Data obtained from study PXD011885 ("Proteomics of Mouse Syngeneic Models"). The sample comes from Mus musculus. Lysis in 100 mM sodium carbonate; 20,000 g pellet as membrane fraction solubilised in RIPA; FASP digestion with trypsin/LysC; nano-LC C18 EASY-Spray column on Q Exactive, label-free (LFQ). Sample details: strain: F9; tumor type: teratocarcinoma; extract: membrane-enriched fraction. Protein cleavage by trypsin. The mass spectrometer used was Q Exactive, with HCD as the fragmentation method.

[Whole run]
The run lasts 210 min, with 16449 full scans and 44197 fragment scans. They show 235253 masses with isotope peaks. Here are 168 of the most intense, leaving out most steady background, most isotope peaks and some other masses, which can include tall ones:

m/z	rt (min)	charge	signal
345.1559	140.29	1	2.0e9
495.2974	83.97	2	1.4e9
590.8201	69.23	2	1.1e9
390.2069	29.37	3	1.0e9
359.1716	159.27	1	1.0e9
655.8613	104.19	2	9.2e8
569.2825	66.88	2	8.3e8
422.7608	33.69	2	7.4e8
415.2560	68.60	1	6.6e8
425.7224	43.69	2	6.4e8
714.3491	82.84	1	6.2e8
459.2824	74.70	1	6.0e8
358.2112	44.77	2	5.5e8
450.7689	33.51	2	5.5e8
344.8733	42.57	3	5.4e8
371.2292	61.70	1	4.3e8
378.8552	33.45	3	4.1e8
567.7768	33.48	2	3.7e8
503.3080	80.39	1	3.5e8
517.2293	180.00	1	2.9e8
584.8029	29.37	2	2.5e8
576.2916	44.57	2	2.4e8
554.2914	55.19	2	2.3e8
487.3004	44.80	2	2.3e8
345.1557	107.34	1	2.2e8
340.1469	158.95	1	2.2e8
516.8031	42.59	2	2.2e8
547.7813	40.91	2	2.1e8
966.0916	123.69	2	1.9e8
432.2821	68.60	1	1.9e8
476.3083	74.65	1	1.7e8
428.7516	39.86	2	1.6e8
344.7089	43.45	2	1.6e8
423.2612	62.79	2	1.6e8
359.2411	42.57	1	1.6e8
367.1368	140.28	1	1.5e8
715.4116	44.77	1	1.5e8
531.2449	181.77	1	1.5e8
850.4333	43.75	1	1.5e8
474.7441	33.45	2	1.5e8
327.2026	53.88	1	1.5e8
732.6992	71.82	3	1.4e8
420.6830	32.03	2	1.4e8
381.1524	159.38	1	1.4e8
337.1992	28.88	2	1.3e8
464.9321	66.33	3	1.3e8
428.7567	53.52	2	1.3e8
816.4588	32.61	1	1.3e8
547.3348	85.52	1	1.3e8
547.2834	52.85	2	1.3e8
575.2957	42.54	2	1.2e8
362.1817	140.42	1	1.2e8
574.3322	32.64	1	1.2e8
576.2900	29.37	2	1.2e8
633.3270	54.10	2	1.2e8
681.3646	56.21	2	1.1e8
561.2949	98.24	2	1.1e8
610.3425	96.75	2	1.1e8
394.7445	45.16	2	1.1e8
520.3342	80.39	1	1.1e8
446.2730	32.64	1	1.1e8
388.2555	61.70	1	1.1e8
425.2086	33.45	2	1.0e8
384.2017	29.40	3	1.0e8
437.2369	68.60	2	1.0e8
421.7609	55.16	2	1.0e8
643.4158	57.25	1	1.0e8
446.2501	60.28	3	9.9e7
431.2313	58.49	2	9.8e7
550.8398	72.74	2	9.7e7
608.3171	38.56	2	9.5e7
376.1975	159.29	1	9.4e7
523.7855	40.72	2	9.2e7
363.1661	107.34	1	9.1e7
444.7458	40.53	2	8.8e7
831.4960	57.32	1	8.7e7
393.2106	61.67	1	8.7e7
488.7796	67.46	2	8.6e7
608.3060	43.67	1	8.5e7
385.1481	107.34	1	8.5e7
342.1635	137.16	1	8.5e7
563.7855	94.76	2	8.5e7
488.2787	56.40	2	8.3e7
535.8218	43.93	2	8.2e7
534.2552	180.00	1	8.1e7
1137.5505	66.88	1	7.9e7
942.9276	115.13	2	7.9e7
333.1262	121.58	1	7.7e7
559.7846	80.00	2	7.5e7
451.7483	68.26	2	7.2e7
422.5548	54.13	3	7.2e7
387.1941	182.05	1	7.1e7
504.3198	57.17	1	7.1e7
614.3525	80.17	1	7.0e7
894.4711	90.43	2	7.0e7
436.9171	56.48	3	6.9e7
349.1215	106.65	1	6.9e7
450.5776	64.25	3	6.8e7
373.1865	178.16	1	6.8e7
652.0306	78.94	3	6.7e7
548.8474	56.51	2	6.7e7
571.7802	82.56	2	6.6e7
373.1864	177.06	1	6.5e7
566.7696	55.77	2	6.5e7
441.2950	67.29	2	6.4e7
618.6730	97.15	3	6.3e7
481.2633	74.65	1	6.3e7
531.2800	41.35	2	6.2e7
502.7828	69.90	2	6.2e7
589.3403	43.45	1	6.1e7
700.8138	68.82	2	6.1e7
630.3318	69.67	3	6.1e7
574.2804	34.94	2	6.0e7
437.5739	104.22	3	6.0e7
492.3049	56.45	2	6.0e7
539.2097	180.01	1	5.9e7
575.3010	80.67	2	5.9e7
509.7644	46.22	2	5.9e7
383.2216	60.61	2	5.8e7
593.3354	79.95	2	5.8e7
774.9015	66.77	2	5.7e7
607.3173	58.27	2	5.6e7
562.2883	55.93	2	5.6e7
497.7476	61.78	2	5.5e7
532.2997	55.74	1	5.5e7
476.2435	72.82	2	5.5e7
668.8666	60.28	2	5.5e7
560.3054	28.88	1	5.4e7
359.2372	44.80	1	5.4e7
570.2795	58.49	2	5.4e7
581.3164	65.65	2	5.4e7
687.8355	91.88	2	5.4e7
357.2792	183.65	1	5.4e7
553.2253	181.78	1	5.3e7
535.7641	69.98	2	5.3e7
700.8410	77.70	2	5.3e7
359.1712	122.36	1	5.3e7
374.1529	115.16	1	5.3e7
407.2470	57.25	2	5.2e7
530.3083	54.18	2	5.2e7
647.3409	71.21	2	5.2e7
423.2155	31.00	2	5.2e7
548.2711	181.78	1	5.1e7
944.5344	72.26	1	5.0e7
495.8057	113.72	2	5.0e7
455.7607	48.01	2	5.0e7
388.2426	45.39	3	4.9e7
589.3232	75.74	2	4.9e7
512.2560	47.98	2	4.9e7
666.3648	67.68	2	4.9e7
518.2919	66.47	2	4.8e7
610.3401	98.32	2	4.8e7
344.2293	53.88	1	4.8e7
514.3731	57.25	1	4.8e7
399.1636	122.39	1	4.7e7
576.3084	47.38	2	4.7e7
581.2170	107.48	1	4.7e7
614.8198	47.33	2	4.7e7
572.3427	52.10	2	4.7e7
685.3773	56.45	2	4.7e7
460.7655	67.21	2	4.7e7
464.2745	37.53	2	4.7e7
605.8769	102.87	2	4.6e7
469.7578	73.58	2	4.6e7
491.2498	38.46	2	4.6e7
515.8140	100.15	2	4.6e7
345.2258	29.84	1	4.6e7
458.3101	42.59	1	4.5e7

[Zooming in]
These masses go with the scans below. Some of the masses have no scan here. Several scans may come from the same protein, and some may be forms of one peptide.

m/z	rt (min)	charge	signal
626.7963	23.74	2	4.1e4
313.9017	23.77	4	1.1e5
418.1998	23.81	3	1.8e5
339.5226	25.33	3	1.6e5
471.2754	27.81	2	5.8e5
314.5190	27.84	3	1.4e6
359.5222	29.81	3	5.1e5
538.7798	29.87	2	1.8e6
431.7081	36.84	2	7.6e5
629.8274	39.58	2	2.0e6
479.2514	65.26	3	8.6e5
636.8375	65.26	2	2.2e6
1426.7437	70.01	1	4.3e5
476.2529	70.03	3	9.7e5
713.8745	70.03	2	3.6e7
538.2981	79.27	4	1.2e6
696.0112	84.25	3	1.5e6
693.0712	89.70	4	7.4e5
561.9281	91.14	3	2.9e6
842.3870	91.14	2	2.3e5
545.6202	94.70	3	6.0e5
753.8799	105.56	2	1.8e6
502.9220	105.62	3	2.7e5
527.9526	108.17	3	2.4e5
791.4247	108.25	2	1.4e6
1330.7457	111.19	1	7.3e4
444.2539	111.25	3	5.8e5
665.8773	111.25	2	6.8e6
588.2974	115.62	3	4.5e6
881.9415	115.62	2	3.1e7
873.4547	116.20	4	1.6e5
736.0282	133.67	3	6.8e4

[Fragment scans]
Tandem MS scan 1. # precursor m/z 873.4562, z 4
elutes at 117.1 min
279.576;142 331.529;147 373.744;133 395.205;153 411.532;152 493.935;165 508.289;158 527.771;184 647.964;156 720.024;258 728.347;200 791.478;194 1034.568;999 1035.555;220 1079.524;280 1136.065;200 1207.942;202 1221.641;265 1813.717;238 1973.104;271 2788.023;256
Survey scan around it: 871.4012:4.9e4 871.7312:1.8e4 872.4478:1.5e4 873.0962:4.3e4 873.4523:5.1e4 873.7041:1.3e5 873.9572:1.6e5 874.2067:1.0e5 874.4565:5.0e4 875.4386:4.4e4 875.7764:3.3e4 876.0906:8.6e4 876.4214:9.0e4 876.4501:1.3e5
Annotation:
ion	m/z
y10	1034.568
b19++	1079.524
b19+++	720.024
b9	1035.555
b6	728.347
b20++	1136.065
y7	791.478
y4	508.289
y3	395.205
ID: ERVEDVPIPVHYPPESQQGLWGGEGLILGYR
Assignment confidence: strong, 90%
Source protein: Large ribosomal subunit protein bL28m (Mrpl28, Q9D1B9)

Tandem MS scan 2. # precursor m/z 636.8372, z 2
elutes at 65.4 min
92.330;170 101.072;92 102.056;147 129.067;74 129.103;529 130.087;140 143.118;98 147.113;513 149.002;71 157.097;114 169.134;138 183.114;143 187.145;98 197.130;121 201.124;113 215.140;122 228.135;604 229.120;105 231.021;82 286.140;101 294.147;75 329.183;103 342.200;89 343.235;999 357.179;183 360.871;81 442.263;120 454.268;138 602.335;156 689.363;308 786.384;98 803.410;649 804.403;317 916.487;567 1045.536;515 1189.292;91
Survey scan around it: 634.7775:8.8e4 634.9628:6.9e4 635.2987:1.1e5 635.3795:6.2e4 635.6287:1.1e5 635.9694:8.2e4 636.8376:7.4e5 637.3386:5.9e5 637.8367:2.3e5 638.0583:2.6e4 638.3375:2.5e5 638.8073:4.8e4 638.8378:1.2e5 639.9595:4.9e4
Annotation:
ion	m/z
y3	343.235
y7	803.410
b3	228.135
y8	916.487
y1-H2O	129.103
y9	1045.536
y1	147.113
y6	689.363
b4	357.179
y5	602.335
Imm-E	102.056
y1-NH3	130.087
y4-NH3	454.268
int PV-CO	169.134
int PV	197.130
int GV	157.097
int VE-CO	201.124
int VE	229.120
a4	329.183
int GVE	286.140
y7-NH3	786.384
a2	101.072
int VEL	342.200
b2	129.067
ID: AGVELNSMQPVK
Assignment confidence: very strong, 99%
Source protein: Solute carrier family 2, facilitated glucose transporter member 3 (Slc2a3, P32037)

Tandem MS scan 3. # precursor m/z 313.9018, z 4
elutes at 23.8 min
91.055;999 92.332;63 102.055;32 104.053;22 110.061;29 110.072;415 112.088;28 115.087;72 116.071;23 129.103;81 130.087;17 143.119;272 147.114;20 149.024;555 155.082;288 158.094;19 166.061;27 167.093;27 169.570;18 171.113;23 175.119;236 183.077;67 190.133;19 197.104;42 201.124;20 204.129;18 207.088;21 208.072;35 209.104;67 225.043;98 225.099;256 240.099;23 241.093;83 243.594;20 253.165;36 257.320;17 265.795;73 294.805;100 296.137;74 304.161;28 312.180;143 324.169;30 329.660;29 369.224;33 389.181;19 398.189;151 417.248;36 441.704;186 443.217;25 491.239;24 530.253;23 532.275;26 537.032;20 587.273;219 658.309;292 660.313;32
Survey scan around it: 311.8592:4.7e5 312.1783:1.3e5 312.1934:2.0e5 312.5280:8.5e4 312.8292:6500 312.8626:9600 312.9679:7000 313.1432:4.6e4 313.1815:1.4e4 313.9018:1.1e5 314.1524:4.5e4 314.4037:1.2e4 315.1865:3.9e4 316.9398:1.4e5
Annotation:
ion	m/z
Imm-H	110.072
y6	658.309
y1	175.119
y5	587.273
y8++	441.704
y7++	398.189
y2	312.180
y8+++	294.805
int SHA	296.137
y7+++	265.795
b2-H2O	183.077
a1	102.055
int VSH	324.169
y6++	329.660
Imm-R-NH3	112.088
y3	443.217
y9++	491.239
y4	530.253
Imm-M	104.053
y7-H2O++	389.181
y1-NH3	158.094
ID: EAAVSHAGSMHR
Assignment confidence: very strong, 99%
Source protein: Nck-associated protein 1 (Nckap1, P28660)

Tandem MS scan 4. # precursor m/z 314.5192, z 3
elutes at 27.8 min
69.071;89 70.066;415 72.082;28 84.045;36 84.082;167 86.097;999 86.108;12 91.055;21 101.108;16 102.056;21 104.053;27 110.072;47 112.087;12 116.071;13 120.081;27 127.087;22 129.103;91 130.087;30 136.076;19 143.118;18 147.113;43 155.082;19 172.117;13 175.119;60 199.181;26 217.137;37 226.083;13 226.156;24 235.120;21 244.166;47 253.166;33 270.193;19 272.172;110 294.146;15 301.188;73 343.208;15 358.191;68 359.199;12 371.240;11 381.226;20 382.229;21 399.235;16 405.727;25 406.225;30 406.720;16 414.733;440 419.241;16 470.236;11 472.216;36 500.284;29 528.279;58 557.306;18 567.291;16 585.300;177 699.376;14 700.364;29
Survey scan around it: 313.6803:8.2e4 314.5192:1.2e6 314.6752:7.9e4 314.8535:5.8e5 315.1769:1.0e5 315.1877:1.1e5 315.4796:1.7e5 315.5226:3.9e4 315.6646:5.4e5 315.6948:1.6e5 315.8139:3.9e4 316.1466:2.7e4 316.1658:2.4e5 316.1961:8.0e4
Annotation:
ion	m/z
Imm-L/I	86.097
y7++	414.733
Imm-P	70.066
Imm-K-NH3	84.082
y1-H2O	129.103
y3	301.188
y6++	358.191
int LREE	528.279
y2	244.166
y1	147.113
Imm-E-H2O	84.045
int REEG	472.216
y1-NH3	130.087
a2	199.181
y7-H2O++	405.727
y2-H2O	226.156
int GP-CO	127.087
Imm-E	102.056
int LRE-H2O	381.226
int GP	155.082
int LR	270.193
int LRE	399.235
Imm-K	101.108
Imm-R-NH3	112.087
ID: ILREEGPK
Assignment confidence: very strong, 99%
Source protein: Electrogenic aspartate/glutamate antiporter SLC25A13, mitochondrial (Slc25a13, Q9QXX4)

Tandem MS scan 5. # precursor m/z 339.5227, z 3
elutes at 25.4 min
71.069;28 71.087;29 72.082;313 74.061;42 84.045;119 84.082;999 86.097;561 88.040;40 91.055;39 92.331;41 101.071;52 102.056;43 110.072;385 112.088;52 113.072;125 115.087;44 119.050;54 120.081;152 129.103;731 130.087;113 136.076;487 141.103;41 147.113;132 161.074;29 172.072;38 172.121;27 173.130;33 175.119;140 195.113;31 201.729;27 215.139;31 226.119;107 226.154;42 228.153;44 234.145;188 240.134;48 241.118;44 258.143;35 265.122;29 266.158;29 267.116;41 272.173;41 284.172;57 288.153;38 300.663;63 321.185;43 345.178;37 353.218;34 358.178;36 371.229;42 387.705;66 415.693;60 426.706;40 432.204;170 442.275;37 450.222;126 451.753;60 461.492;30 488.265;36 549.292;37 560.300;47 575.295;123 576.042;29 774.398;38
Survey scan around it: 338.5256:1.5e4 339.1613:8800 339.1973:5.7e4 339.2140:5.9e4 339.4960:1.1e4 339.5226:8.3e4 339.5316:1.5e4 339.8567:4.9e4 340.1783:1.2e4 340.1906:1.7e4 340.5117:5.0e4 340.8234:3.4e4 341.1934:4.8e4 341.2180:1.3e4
Annotation:
ion	m/z
Imm-K-NH3	84.082
y1-H2O	129.103
Imm-L/I	86.097
Imm-H	110.072
Imm-F	120.081
y1	147.113
y5	575.295
Imm-E-H2O	84.045
y1-NH3	130.087
y2	284.172
b2-H2O	240.134
b2-NH3	241.118
Imm-E	102.056
y1++	74.061
b3	371.229
y5++	288.153
b4	442.275
y4	488.265
b2	258.143
b3-H2O	353.218
ID: KEIASGFHK
Assignment confidence: very strong, 99%
Source protein: Membrane-bound acylglycerophosphatidylinositol O-acyltransferase MBOAT7 (Mboat7, Q8CHK3)

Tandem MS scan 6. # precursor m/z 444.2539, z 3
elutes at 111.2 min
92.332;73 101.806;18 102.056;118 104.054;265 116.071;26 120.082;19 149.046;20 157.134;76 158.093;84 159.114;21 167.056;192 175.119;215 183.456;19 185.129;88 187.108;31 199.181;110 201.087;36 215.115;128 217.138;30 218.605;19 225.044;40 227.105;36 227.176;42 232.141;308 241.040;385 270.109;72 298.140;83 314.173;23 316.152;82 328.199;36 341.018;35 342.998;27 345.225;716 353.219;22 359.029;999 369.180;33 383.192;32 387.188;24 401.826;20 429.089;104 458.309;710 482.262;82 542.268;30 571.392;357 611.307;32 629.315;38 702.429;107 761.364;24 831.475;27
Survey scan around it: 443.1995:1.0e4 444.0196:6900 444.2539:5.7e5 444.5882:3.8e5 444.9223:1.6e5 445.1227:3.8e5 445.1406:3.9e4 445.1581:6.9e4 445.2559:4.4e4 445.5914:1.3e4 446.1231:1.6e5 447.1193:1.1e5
Annotation:
ion	m/z
y3	345.225
y4	458.309
y5	571.392
y2	232.141
Imm-M	104.054
y1	175.119
y2-NH3	215.115
Imm-E	102.056
int LI-CO	199.181
y6	702.429
b2	185.129
y1-NH3	158.093
int ESV-H2O	298.140
b5-H2O	482.262
int ESV	316.152
a2	157.134
int LI	227.176
b6	629.315
y3-NH3	328.199
int AE	201.087
b6-H2O	611.307
b4-H2O	383.192
int SV	187.108
y7	831.475
int AESV	387.188
b3	314.173
int SV-CO	159.114
ID: IAESVEMLILGR
Assignment confidence: very strong, 99%
Source protein: Solute carrier family 2, facilitated glucose transporter member 3 (Slc2a3, P32037)

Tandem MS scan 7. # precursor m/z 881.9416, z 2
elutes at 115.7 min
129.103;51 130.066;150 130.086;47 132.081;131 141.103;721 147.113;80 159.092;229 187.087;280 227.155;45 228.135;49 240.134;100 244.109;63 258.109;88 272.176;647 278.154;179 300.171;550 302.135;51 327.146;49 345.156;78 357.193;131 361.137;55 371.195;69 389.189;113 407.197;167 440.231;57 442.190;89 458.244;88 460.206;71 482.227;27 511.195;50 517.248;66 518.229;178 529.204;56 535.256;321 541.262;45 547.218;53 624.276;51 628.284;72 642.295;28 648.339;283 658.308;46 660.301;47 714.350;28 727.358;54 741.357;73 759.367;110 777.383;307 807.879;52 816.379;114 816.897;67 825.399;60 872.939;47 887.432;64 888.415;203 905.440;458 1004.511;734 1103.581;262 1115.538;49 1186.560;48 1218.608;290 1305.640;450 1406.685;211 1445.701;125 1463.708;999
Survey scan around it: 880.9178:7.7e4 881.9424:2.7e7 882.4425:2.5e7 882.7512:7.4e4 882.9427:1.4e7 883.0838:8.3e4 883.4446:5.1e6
Annotation:
ion	m/z
y13	1463.708
y8	1004.511
a2	272.176
b2	300.171
y7	905.440
y11	1305.640
y4	535.256
y6	777.383
y10	1218.608
y5	648.339
y9	1103.581
Imm-W	159.092
y12	1406.685
y7-NH3	888.415
y2	278.154
y4-NH3	518.229
y3	407.197
b3	357.193
y13-H2O	1445.701
y3-H2O	389.189
b7	759.367
int QE	258.109
b4	458.244
y1	147.113
int WGT	345.156
b7-H2O	741.357
int QEI	371.195
y4-H2O	517.248
y7-H2O	887.432
int WG	244.109
y14++	825.399
b4-H2O	440.231
int GTSD	361.137
y1-H2O	129.103
int SDV	302.135
int VQ	228.135
b10	1115.538
int WGT-H2O	327.146
p-H2O++	872.939
b6	660.301
y1-NH3	130.086
b6-H2O	642.295
ID: LWGTSDVVQEIQEMK
Assignment confidence: very strong, 99%
Source protein: Solute carrier family 2, facilitated glucose transporter member 3 (Slc2a3, P32037)

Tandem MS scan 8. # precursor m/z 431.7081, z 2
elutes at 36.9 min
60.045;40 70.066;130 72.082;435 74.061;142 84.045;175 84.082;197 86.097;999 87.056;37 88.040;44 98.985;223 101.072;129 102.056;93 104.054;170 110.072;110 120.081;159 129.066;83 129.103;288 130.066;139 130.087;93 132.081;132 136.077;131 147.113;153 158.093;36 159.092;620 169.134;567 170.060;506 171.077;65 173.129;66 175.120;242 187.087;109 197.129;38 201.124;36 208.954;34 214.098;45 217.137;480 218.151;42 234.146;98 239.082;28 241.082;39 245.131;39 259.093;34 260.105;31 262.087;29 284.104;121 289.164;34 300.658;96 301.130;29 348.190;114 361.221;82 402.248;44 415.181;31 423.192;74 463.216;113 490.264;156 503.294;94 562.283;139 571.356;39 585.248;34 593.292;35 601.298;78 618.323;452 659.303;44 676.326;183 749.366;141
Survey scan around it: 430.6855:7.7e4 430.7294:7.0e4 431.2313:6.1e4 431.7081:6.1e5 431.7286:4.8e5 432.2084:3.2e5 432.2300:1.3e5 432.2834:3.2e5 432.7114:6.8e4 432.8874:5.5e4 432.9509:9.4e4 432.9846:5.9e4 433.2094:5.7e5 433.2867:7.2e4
Annotation:
ion	m/z
Imm-W	159.092
Imm-V	72.082
y1-H2O	129.103
Imm-K-NH3	84.082
y6	676.326
y1	147.113
y5	562.283
b2-NH3	284.104
y3	348.190
y4	463.216
y2	234.146
y1-NH3	130.087
p-NH3++	423.192
y6-NH3	659.303
Imm-D	88.040
Imm-S	60.045
Imm-N	87.056
b2	301.130
ID: WNVDNSK
Assignment confidence: very strong, 99%
Source protein: Golgin subfamily A member 5 (Golga5, Q9QYE6)

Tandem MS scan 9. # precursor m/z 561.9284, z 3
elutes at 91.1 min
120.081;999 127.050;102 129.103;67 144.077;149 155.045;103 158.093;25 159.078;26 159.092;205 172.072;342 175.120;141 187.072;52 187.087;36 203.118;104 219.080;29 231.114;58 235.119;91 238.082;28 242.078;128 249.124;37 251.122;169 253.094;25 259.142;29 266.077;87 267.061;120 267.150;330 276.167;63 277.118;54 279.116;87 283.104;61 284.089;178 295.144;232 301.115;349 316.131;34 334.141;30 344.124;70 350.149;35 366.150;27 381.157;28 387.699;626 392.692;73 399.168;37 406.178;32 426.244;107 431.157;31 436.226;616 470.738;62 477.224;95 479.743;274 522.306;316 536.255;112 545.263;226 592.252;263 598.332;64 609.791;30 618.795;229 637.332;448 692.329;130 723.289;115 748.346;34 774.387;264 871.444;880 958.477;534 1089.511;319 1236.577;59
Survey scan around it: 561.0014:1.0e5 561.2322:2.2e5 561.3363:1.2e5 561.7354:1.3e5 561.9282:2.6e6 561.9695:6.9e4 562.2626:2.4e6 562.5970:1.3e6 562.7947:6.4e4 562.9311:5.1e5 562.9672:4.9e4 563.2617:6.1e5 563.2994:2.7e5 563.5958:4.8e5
Annotation:
ion	m/z
Imm-F	120.081
y7	871.444
y6++	387.699
y7++	436.226
y8	958.477
y5	637.332
b3	301.115
b2	172.072
int FF-CO	267.150
y9	1089.511
y4	522.306
y8++	479.743
y6	774.387
int FF	295.144
y10++	618.795
y9++	545.263
b3-NH3	284.089
int FM-CO	251.122
a2	144.077
y1	175.120
y11++	692.329
y9-H2O++	536.255
b2-NH3	155.045
int PH	235.119
int FM	279.116
y2	276.167
y8-H2O++	470.738
b3-H2O	283.104
y10	1236.577
int EF	277.118
int GE	187.072
int EF-CO	249.124
int PHD	350.149
y12-NH3++	748.346
int MSP	316.131
b4-NH3	431.157
int GEF	334.141
y10-H2O++	609.791
int MS	219.080
y2-NH3	259.142
int FMS	366.150
int GE-CO	159.078
int HD	253.094
y1-NH3	158.093
ID: NGEFFMSPHDFVTR
Assignment confidence: very strong, 99%
Source protein: Electrogenic aspartate/glutamate antiporter SLC25A13, mitochondrial (Slc25a13, Q9QXX4)

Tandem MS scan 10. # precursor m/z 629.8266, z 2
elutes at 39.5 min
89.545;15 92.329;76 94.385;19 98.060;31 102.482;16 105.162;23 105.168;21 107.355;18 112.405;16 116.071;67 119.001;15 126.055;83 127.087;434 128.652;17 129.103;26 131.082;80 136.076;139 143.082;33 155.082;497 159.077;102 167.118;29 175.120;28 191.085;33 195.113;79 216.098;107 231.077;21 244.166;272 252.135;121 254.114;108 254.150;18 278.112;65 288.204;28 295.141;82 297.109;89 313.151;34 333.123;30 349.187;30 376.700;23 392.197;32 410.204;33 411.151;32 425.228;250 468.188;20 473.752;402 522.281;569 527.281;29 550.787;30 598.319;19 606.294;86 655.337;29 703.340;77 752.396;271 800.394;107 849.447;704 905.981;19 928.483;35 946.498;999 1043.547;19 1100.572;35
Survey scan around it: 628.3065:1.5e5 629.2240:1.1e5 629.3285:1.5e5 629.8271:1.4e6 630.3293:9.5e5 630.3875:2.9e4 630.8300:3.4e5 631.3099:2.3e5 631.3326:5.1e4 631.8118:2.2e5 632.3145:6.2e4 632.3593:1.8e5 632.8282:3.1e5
Annotation:
ion	m/z
y10	946.498
y9	849.447
y11++	522.281
int GP	155.082
int GP-CO	127.087
y10++	473.752
y2	244.166
y8	752.396
y9++	425.228
int GPP	252.135
b3	216.098
b2	159.077
b4-H2O	295.141
a2	131.082
int PP	195.113
y10-H2O	928.483
y12	1100.572
b4	313.151
b5	410.204
b5-H2O	392.197
int GPPP	349.187
y12++	550.787
int PP-CO	167.118
y7	655.337
y5	527.281
y1-H2O	129.103
y8++	376.700
y11	1043.547
y6	598.319
ID: SAGPPPPGAGPEPK
Assignment confidence: very strong, 99%
Source protein: Protein SCO1 homolog, mitochondrial (Sco1, Q5SUC9)

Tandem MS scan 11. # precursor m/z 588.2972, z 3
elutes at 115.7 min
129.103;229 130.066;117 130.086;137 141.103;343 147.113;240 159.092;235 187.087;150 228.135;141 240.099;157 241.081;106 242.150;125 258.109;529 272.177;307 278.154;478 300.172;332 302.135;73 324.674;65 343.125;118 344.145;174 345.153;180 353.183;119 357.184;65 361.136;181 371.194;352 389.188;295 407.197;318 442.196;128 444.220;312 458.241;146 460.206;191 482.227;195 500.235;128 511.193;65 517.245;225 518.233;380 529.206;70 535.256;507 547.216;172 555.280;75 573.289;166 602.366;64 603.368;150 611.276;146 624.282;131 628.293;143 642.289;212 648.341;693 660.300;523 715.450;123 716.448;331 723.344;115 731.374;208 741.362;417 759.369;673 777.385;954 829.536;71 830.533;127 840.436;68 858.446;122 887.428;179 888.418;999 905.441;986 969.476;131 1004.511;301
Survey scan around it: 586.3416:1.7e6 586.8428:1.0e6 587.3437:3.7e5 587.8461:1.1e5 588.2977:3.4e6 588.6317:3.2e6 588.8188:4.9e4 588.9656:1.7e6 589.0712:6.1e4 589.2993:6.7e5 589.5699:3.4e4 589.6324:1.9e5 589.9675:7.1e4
Same neutral mass as scan 7, at another charge and at about the same time. The peaks in common include scan 7's y1, y2, y3, y4, y5, y6, y7 and y8.
Annotation:
ion	m/z
y7-NH3	888.418
y7	905.441
y6	777.385
y5	648.341
b7	759.369
int QE	258.109
b6	660.300
y4	535.256
y2	278.154
b7-H2O	741.362
y4-NH3	518.233
int QEI	371.194
b2	300.172
y3	407.197
y7-H2O++	444.220
a2	272.177
y8	1004.511
y3-H2O	389.188
y1	147.113
Imm-W	159.092
y1-H2O	129.103
y4-H2O	517.245
b6-H2O	642.289
a7	731.374
int GTSD	361.136
y7-H2O	887.428
int QE-H2O	240.099
b4	458.241
int VQ	228.135
y1-NH3	130.086
b9-NH3	969.476
int EIQE	500.235
int IQ	242.150
b8	858.446
int QEI-H2O	353.183
int SDV	302.135
b8-H2O	840.436
y5++	324.674
ID: LWGTSDVVQEIQEMK
Assignment confidence: very strong, 99%
Source protein: Solute carrier family 2, facilitated glucose transporter member 3 (Slc2a3, P32037)

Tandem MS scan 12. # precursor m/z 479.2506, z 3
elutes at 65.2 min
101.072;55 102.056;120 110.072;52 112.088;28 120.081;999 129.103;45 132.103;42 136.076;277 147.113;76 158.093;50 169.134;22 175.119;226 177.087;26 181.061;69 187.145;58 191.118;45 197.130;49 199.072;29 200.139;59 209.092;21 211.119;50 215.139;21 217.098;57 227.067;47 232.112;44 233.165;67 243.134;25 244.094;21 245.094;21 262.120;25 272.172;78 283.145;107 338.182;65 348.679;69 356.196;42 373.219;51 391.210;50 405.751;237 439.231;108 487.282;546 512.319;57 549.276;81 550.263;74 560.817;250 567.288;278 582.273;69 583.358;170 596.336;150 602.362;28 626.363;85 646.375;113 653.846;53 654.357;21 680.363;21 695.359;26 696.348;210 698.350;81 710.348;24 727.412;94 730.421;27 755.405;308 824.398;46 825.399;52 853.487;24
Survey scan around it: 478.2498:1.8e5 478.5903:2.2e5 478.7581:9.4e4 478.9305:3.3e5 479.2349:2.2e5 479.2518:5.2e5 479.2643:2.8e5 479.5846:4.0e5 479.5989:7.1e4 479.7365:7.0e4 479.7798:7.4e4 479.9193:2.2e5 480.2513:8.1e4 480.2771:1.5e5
Annotation:
ion	m/z
Imm-F	120.081
y8++	487.282
Imm-Y	136.076
y9++	560.817
y7++	405.751
y1	175.119
y5	583.358
y10++	596.336
a1	102.056
y11++	653.846
y3	373.219
y1-NH3	158.093
int YAR	391.210
b2-H2O	227.067
y3-NH3	356.196
Imm-R-NH3	112.088
ID: EDAFYARPLPTR
Assignment confidence: very strong, 99%
Source protein: Membrane-bound acylglycerophosphatidylinositol O-acyltransferase MBOAT7 (Mboat7, Q8CHK3)

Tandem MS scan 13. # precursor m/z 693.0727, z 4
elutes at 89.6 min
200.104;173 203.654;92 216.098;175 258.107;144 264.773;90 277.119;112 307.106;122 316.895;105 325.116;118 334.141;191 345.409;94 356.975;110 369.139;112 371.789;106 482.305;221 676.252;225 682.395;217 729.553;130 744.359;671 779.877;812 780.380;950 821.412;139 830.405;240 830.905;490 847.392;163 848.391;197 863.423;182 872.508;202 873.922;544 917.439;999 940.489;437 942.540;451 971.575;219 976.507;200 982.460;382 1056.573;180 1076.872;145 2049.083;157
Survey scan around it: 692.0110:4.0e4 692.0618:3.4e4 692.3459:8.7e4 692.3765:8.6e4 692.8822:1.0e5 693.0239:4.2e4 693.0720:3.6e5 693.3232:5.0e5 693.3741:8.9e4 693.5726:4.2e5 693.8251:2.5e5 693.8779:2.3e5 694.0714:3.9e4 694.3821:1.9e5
Annotation:
ion	m/z
y16++	917.439
y13++ iso1	780.380
y13++	779.877
y12++	744.359
y15++	873.922
y7	940.489
y14++	830.405
b7-H2O	676.252
y5	682.395
int FEG	334.141
y14-H2O++	821.412
int FE	277.119
ID: EGSSFEGLESSTASSMELEELRHEK
Assignment confidence: strong, 90%
Source protein: Golgin subfamily A member 5 (Golga5, Q9QYE6)

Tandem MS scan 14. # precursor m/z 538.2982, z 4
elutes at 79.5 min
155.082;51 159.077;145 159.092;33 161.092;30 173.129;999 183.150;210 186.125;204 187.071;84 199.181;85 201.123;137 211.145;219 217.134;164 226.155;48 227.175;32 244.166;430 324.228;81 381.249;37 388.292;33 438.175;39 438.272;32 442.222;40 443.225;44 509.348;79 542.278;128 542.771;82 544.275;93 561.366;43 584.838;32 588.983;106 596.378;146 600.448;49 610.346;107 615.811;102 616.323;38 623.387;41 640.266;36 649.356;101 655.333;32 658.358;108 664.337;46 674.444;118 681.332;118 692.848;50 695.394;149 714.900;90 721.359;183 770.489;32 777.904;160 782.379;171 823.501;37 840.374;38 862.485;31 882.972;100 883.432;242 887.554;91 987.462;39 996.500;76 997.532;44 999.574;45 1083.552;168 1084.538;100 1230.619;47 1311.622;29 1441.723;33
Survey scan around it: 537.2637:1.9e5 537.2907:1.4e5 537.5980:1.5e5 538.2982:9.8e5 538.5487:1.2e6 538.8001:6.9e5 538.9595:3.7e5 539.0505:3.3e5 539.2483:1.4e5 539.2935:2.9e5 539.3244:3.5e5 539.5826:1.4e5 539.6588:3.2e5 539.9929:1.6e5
Annotation:
ion	m/z
a2	173.129
y2	244.166
y8	883.432
int PL	211.145
int PL-CO	183.150
int GK	186.125
y14++	721.359
y7	782.379
y10	1083.552
y15++	777.904
b6	596.378
int GE-CO	159.077
b2	201.123
y10++	542.278
y6	681.332
y17+++	588.983
y11++	615.811
y17++	882.972
y5	544.275
int LL-CO	199.181
int GE	187.071
int PLL	324.228
y9	996.500
int GP	155.082
y13++	692.848
y2-H2O	226.155
y11	1230.619
y12++	664.337
y12+++	443.225
y8++	442.222
int HNGE	438.175
b9	823.501
int PLLG	381.249
y14	1441.723
y12-H2O++	655.333
int LL	227.175
int PLLGG	438.272
ID: SIGKPLLGGPFSLTTHNGEPK
Assignment confidence: very strong, 99%
Source protein: Protein SCO1 homolog, mitochondrial (Sco1, Q5SUC9)

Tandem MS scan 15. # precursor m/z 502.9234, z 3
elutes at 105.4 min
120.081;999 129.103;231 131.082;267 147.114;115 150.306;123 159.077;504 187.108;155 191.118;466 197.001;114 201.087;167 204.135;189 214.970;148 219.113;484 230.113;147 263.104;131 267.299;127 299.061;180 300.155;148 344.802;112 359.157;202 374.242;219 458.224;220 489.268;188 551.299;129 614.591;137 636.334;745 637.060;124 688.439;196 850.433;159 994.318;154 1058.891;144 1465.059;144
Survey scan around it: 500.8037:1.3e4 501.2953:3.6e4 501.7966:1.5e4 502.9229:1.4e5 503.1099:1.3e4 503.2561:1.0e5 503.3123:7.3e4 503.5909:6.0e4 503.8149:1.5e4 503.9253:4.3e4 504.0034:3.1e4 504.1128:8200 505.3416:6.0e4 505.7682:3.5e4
Annotation:
ion	m/z
Imm-F	120.081
y6	636.334
b2	159.077
a2	131.082
y1-H2O	129.103
b5	458.224
y4	374.242
b4	359.157
y2	204.135
y5	489.268
int AE	201.087
y8	850.433
y2-NH3	187.108
int AEV	300.155
b3	230.113
int FD	263.104
y1	147.114
ID: SAAEVAQDVFDAVGK
Assignment confidence: very strong, 99%
Source protein: Dehydrogenase/reductase SDR family member 7B (Dhrs7b, Q99J47)

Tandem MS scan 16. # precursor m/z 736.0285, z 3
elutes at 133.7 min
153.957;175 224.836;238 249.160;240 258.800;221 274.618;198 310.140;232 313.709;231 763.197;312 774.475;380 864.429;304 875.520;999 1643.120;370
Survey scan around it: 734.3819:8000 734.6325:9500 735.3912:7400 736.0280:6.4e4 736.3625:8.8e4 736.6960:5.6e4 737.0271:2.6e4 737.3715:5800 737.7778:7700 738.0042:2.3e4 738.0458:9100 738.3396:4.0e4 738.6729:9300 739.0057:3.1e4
Annotation:
ion	m/z
y9	875.520
y8	774.475
a2	249.160
ID: YLDGMDSDFTSVTGLLTGSVK
Assignment confidence: weak, 60%
Source protein: BET1-like protein (Bet1l, O35153), if the peptide is right

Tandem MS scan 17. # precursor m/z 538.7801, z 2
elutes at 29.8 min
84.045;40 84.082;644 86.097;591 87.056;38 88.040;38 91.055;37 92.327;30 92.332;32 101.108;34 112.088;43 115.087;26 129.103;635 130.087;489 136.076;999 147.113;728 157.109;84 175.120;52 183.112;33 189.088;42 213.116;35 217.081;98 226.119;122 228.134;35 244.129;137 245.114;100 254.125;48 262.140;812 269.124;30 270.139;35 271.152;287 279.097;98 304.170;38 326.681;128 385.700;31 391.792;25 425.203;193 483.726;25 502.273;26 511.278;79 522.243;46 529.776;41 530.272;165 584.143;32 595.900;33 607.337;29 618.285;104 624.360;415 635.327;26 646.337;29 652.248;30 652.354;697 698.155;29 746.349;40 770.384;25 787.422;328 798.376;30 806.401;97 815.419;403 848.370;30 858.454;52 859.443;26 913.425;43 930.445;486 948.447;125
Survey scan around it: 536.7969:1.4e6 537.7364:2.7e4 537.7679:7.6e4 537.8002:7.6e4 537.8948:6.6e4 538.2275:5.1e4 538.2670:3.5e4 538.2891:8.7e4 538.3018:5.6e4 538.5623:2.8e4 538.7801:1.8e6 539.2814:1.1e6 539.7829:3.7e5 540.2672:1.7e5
Annotation:
ion	m/z
Imm-Y	136.076
y2	262.140
y1	147.113
b6	652.354
Imm-K-NH3	84.082
y1-H2O	129.103
Imm-L/I	86.097
y1-NH3	130.087
b8	930.445
a6	624.360
b7	815.419
a7	787.422
b2	271.152
y3	425.203
y2-H2O	244.129
b6++	326.681
y2-NH3	245.114
int YD	279.097
y7	806.401
b2-NH3	254.125
b5-NH3	522.243
Imm-R-NH3	112.088
b8-NH3	913.425
p-H2O++	529.776
Imm-D	88.040
Imm-N	87.056
b5++	270.139
b4++	213.116
int NL	228.134
Imm-K	101.108
int NPG	269.124
b6-NH3	635.327
ID: RNPGNLYDK
Assignment confidence: very strong, 99%
Source protein: Dolichyl-diphosphooligosaccharide--protein glycosyltransferase subunit STT3B (Stt3b, Q3TDQ1)

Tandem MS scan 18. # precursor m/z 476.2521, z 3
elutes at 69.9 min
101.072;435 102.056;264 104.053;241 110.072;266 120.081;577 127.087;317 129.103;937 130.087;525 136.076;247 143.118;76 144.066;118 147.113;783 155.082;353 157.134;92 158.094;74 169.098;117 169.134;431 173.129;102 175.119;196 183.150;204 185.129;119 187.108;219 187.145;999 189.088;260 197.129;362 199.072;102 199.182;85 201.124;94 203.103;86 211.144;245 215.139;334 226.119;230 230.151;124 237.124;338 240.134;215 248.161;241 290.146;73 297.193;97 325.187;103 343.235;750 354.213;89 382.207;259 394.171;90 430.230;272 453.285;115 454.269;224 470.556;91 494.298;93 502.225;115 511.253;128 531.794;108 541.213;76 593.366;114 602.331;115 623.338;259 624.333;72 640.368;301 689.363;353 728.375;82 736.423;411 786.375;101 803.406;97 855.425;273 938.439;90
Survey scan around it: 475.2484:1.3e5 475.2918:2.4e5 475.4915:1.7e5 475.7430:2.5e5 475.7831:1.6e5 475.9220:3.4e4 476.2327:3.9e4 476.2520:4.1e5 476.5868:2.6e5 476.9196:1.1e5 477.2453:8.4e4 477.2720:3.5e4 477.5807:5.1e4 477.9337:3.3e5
Against scan 2, the neutral mass is about 154.07 Da heavier. Shared peaks include that scan's y1, y3, y5, y6 and y7. Moved by the same mass: that scan's b3 to 382.207 (b5 here), b4 to 511.253 (b6 here).
Annotation:
ion	m/z
y1-H2O	129.103
y1	147.113
y3	343.235
y1-NH3	130.087
Imm-Q	101.072
y6	689.363
b2	155.082
a2	127.087
Imm-E	102.056
b5	382.207
Imm-M	104.053
b3	226.119
y4-NH3	454.269
b6	511.253
y5	602.331
int QPV	325.187
y7-NH3	786.375
y7	803.406
b10-H2O	938.439
a5	354.213
b7	624.333
ID: GPAGVELNSMQPVK
Assignment confidence: very strong, 99%
Source protein: Solute carrier family 2, facilitated glucose transporter member 3 (Slc2a3, P32037)

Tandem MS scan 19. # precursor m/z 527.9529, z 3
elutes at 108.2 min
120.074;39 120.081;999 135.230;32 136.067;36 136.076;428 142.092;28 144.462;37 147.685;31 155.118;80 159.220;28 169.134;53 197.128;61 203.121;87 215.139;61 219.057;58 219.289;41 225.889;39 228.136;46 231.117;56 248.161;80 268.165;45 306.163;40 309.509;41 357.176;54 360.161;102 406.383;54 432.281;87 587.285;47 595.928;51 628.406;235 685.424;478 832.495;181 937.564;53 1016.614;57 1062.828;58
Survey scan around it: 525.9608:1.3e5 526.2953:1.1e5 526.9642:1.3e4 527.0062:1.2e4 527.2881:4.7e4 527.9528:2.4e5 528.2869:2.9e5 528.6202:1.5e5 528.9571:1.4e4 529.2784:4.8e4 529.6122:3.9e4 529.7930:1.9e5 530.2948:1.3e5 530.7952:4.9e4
Annotation:
ion	m/z
Imm-F	120.081
y7	685.424
Imm-Y	136.076
y6	628.406
y8	832.495
b3	360.161
a2	203.121
y4	432.281
y2	248.161
int LT	215.139
int PV	197.128
b2	231.117
int EIN	357.176
int PV-CO	169.134
b5	587.285
int IN	228.136
int PVA	268.165
ID: VMEINYFGPVALTK
Assignment confidence: very strong, 99%
Source protein: Dehydrogenase/reductase SDR family member 7B (Dhrs7b, Q99J47)

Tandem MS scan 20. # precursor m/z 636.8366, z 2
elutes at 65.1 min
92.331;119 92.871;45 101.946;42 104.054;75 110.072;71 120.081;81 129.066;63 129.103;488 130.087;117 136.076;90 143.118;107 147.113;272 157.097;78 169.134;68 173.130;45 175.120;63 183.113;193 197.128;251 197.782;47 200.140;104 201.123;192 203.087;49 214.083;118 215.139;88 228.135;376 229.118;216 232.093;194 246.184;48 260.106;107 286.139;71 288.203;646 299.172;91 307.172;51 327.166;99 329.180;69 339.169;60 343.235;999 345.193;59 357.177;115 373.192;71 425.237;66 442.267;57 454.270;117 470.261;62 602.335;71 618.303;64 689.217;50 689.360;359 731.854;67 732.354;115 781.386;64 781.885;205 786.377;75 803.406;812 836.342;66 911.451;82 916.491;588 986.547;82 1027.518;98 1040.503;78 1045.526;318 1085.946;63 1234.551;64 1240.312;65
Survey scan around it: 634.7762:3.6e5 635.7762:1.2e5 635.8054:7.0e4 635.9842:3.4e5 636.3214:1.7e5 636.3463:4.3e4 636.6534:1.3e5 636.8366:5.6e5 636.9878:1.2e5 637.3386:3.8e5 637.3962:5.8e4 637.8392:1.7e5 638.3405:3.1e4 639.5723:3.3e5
The same precursor as scan 2 and at about the same time. Shared peaks include scan 2's b4, y1, y3, y5, y6, y7, y8 and y9.
Annotation:
ion	m/z
y3	343.235
y7	803.406
y8	916.491
y1-H2O	129.103
b3	228.135
y6	689.360
y9	1045.526
y1	147.113
int PV	197.128
int VE	229.118
int VE-CO	201.123
y4-NH3	454.270
y1-NH3	130.087
b4	357.177
int MQ	260.106
a3	200.140
y9-H2O	1027.518
int GV	157.097
Imm-M	104.054
y7-NH3	786.377
y5	602.335
int GVE	286.139
a4	329.180
int PV-CO	169.134
b2	129.066
b5	470.261
b4-H2O	339.169
y6++	345.193
a5	442.267
y2	246.184
ID: AGVELNSMQPVK
Assignment confidence: very strong, 99%
Source protein: Solute carrier family 2, facilitated glucose transporter member 3 (Slc2a3, P32037)

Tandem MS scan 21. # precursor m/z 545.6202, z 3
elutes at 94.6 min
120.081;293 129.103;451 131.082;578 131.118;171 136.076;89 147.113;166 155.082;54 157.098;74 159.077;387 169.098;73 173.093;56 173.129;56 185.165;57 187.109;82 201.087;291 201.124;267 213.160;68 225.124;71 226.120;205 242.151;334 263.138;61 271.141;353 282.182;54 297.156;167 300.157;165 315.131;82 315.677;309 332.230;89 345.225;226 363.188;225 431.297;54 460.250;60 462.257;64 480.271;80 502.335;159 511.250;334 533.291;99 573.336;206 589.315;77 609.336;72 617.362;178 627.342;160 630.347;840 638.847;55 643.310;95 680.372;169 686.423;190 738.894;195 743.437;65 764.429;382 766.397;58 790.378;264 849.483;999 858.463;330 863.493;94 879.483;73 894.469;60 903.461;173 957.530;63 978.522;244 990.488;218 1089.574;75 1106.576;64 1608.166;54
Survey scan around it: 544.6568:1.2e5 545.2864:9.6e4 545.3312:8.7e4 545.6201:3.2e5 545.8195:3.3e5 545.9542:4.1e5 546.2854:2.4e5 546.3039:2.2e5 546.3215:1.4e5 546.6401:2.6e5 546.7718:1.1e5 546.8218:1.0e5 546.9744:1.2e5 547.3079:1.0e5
Relative to scan 15, the neutral mass is about 128.09 Da heavier. Recurring here: scan 15's b2 and y1. Moved by the same mass: scan 15's y2 to 332.230 (y3 here), y4 to 502.335 (y5 here), y5 to 617.362 (y6 here), y6 to 764.429 (y7 here), y8 to 978.522 (y9 here).
Annotation:
ion	m/z
a2	131.082
y1-H2O	129.103
b2	159.077
y7	764.429
b6-H2O	511.250
Imm-F	120.081
y9	978.522
y14++	738.894
y6	617.362
y1	147.113
int AEV	300.157
y5	502.335
y8	863.493
y3	332.230
int AQD	315.131
y11++	589.315
y10-NH3	1089.574
y10	1106.576
y12++	638.847
y4	431.297
ID: SAAEVAQDVFDAVGKK
Assignment confidence: very strong, 99%
Source protein: Dehydrogenase/reductase SDR family member 7B (Dhrs7b, Q99J47)

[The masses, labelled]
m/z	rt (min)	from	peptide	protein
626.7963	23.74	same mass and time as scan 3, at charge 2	EAAVSHAGSMHR	Nckap1
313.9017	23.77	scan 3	EAAVSHAGSMHR	Nckap1
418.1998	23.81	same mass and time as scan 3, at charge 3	EAAVSHAGSMHR	Nckap1
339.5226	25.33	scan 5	KEIASGFHK	Mboat7
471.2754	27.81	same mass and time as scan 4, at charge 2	ILREEGPK	Slc25a13
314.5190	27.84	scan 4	ILREEGPK	Slc25a13
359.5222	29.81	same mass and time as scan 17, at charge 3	RNPGNLYDK	Stt3b
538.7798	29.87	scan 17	RNPGNLYDK	Stt3b
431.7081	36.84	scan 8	WNVDNSK	Golga5
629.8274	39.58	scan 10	SAGPPPPGAGPEPK	Sco1
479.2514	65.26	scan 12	EDAFYARPLPTR	Mboat7
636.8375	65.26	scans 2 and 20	AGVELNSMQPVK	Slc2a3
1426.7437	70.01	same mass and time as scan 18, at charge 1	GPAGVELNSMQPVK	Slc2a3
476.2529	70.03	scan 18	GPAGVELNSMQPVK	Slc2a3
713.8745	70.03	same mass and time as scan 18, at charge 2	GPAGVELNSMQPVK	Slc2a3
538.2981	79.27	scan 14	SIGKPLLGGPFSLTTHNGEPK	Sco1
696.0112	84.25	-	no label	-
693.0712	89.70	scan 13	EGSSFEGLESSTASSMELEELRHEK	Golga5
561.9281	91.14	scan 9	NGEFFMSPHDFVTR	Slc25a13
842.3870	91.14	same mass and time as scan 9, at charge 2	NGEFFMSPHDFVTR	Slc25a13
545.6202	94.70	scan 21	SAAEVAQDVFDAVGKK	Dhrs7b
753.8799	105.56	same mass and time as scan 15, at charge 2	SAAEVAQDVFDAVGK	Dhrs7b
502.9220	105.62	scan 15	SAAEVAQDVFDAVGK	Dhrs7b
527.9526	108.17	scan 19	VMEINYFGPVALTK	Dhrs7b
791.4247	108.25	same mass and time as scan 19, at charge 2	VMEINYFGPVALTK	Dhrs7b
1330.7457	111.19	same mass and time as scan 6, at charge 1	IAESVEMLILGR	Slc2a3
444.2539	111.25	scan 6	IAESVEMLILGR	Slc2a3
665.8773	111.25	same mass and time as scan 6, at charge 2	IAESVEMLILGR	Slc2a3
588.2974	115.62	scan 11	LWGTSDVVQEIQEMK	Slc2a3
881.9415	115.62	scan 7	LWGTSDVVQEIQEMK	Slc2a3
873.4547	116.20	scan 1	ERVEDVPIPVHYPPESQQGLWGGEGLILGYR	Mrpl28
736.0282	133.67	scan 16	YLDGMDSDFTSVTGLLTGSVK (uncertain)	Bet1l, if the peptide is right

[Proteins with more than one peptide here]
- Scans 2, 6, 7, 11, 18 and 20: 4 peptides of Solute carrier family 2, facilitated glucose transporter member 3 (Slc2a3, P32037). These scans cover residues 113-124, 229-243 and 474-487 of its 493 residues.
- Scans 4 and 9: 2 peptides of Electrogenic aspartate/glutamate antiporter SLC25A13, mitochondrial (Slc25a13, Q9QXX4). These scans cover residues 30-43 and 570-577 of its 676 residues.
- Scans 5 and 12: 2 peptides of Membrane-bound acylglycerophosphatidylinositol O-acyltransferase MBOAT7 (Mboat7, Q8CHK3). These scans cover residues 128-136 and 219-230 of its 473 residues.
- Scans 8 and 13: 2 peptides of Golgin subfamily A member 5 (Golga5, Q9QYE6). These scans cover residues 267-273 and 449-473 of its 729 residues.
- Scans 10 and 14: 2 peptides of Protein SCO1 homolog, mitochondrial (Sco1, Q5SUC9). These scans cover residues 49-62 and 113-133 of its 284 residues.
- Scans 15, 19 and 21: 3 peptides of Dehydrogenase/reductase SDR family member 7B (Dhrs7b, Q99J47). These scans cover residues 160-173 and 266-281 of its 323 residues.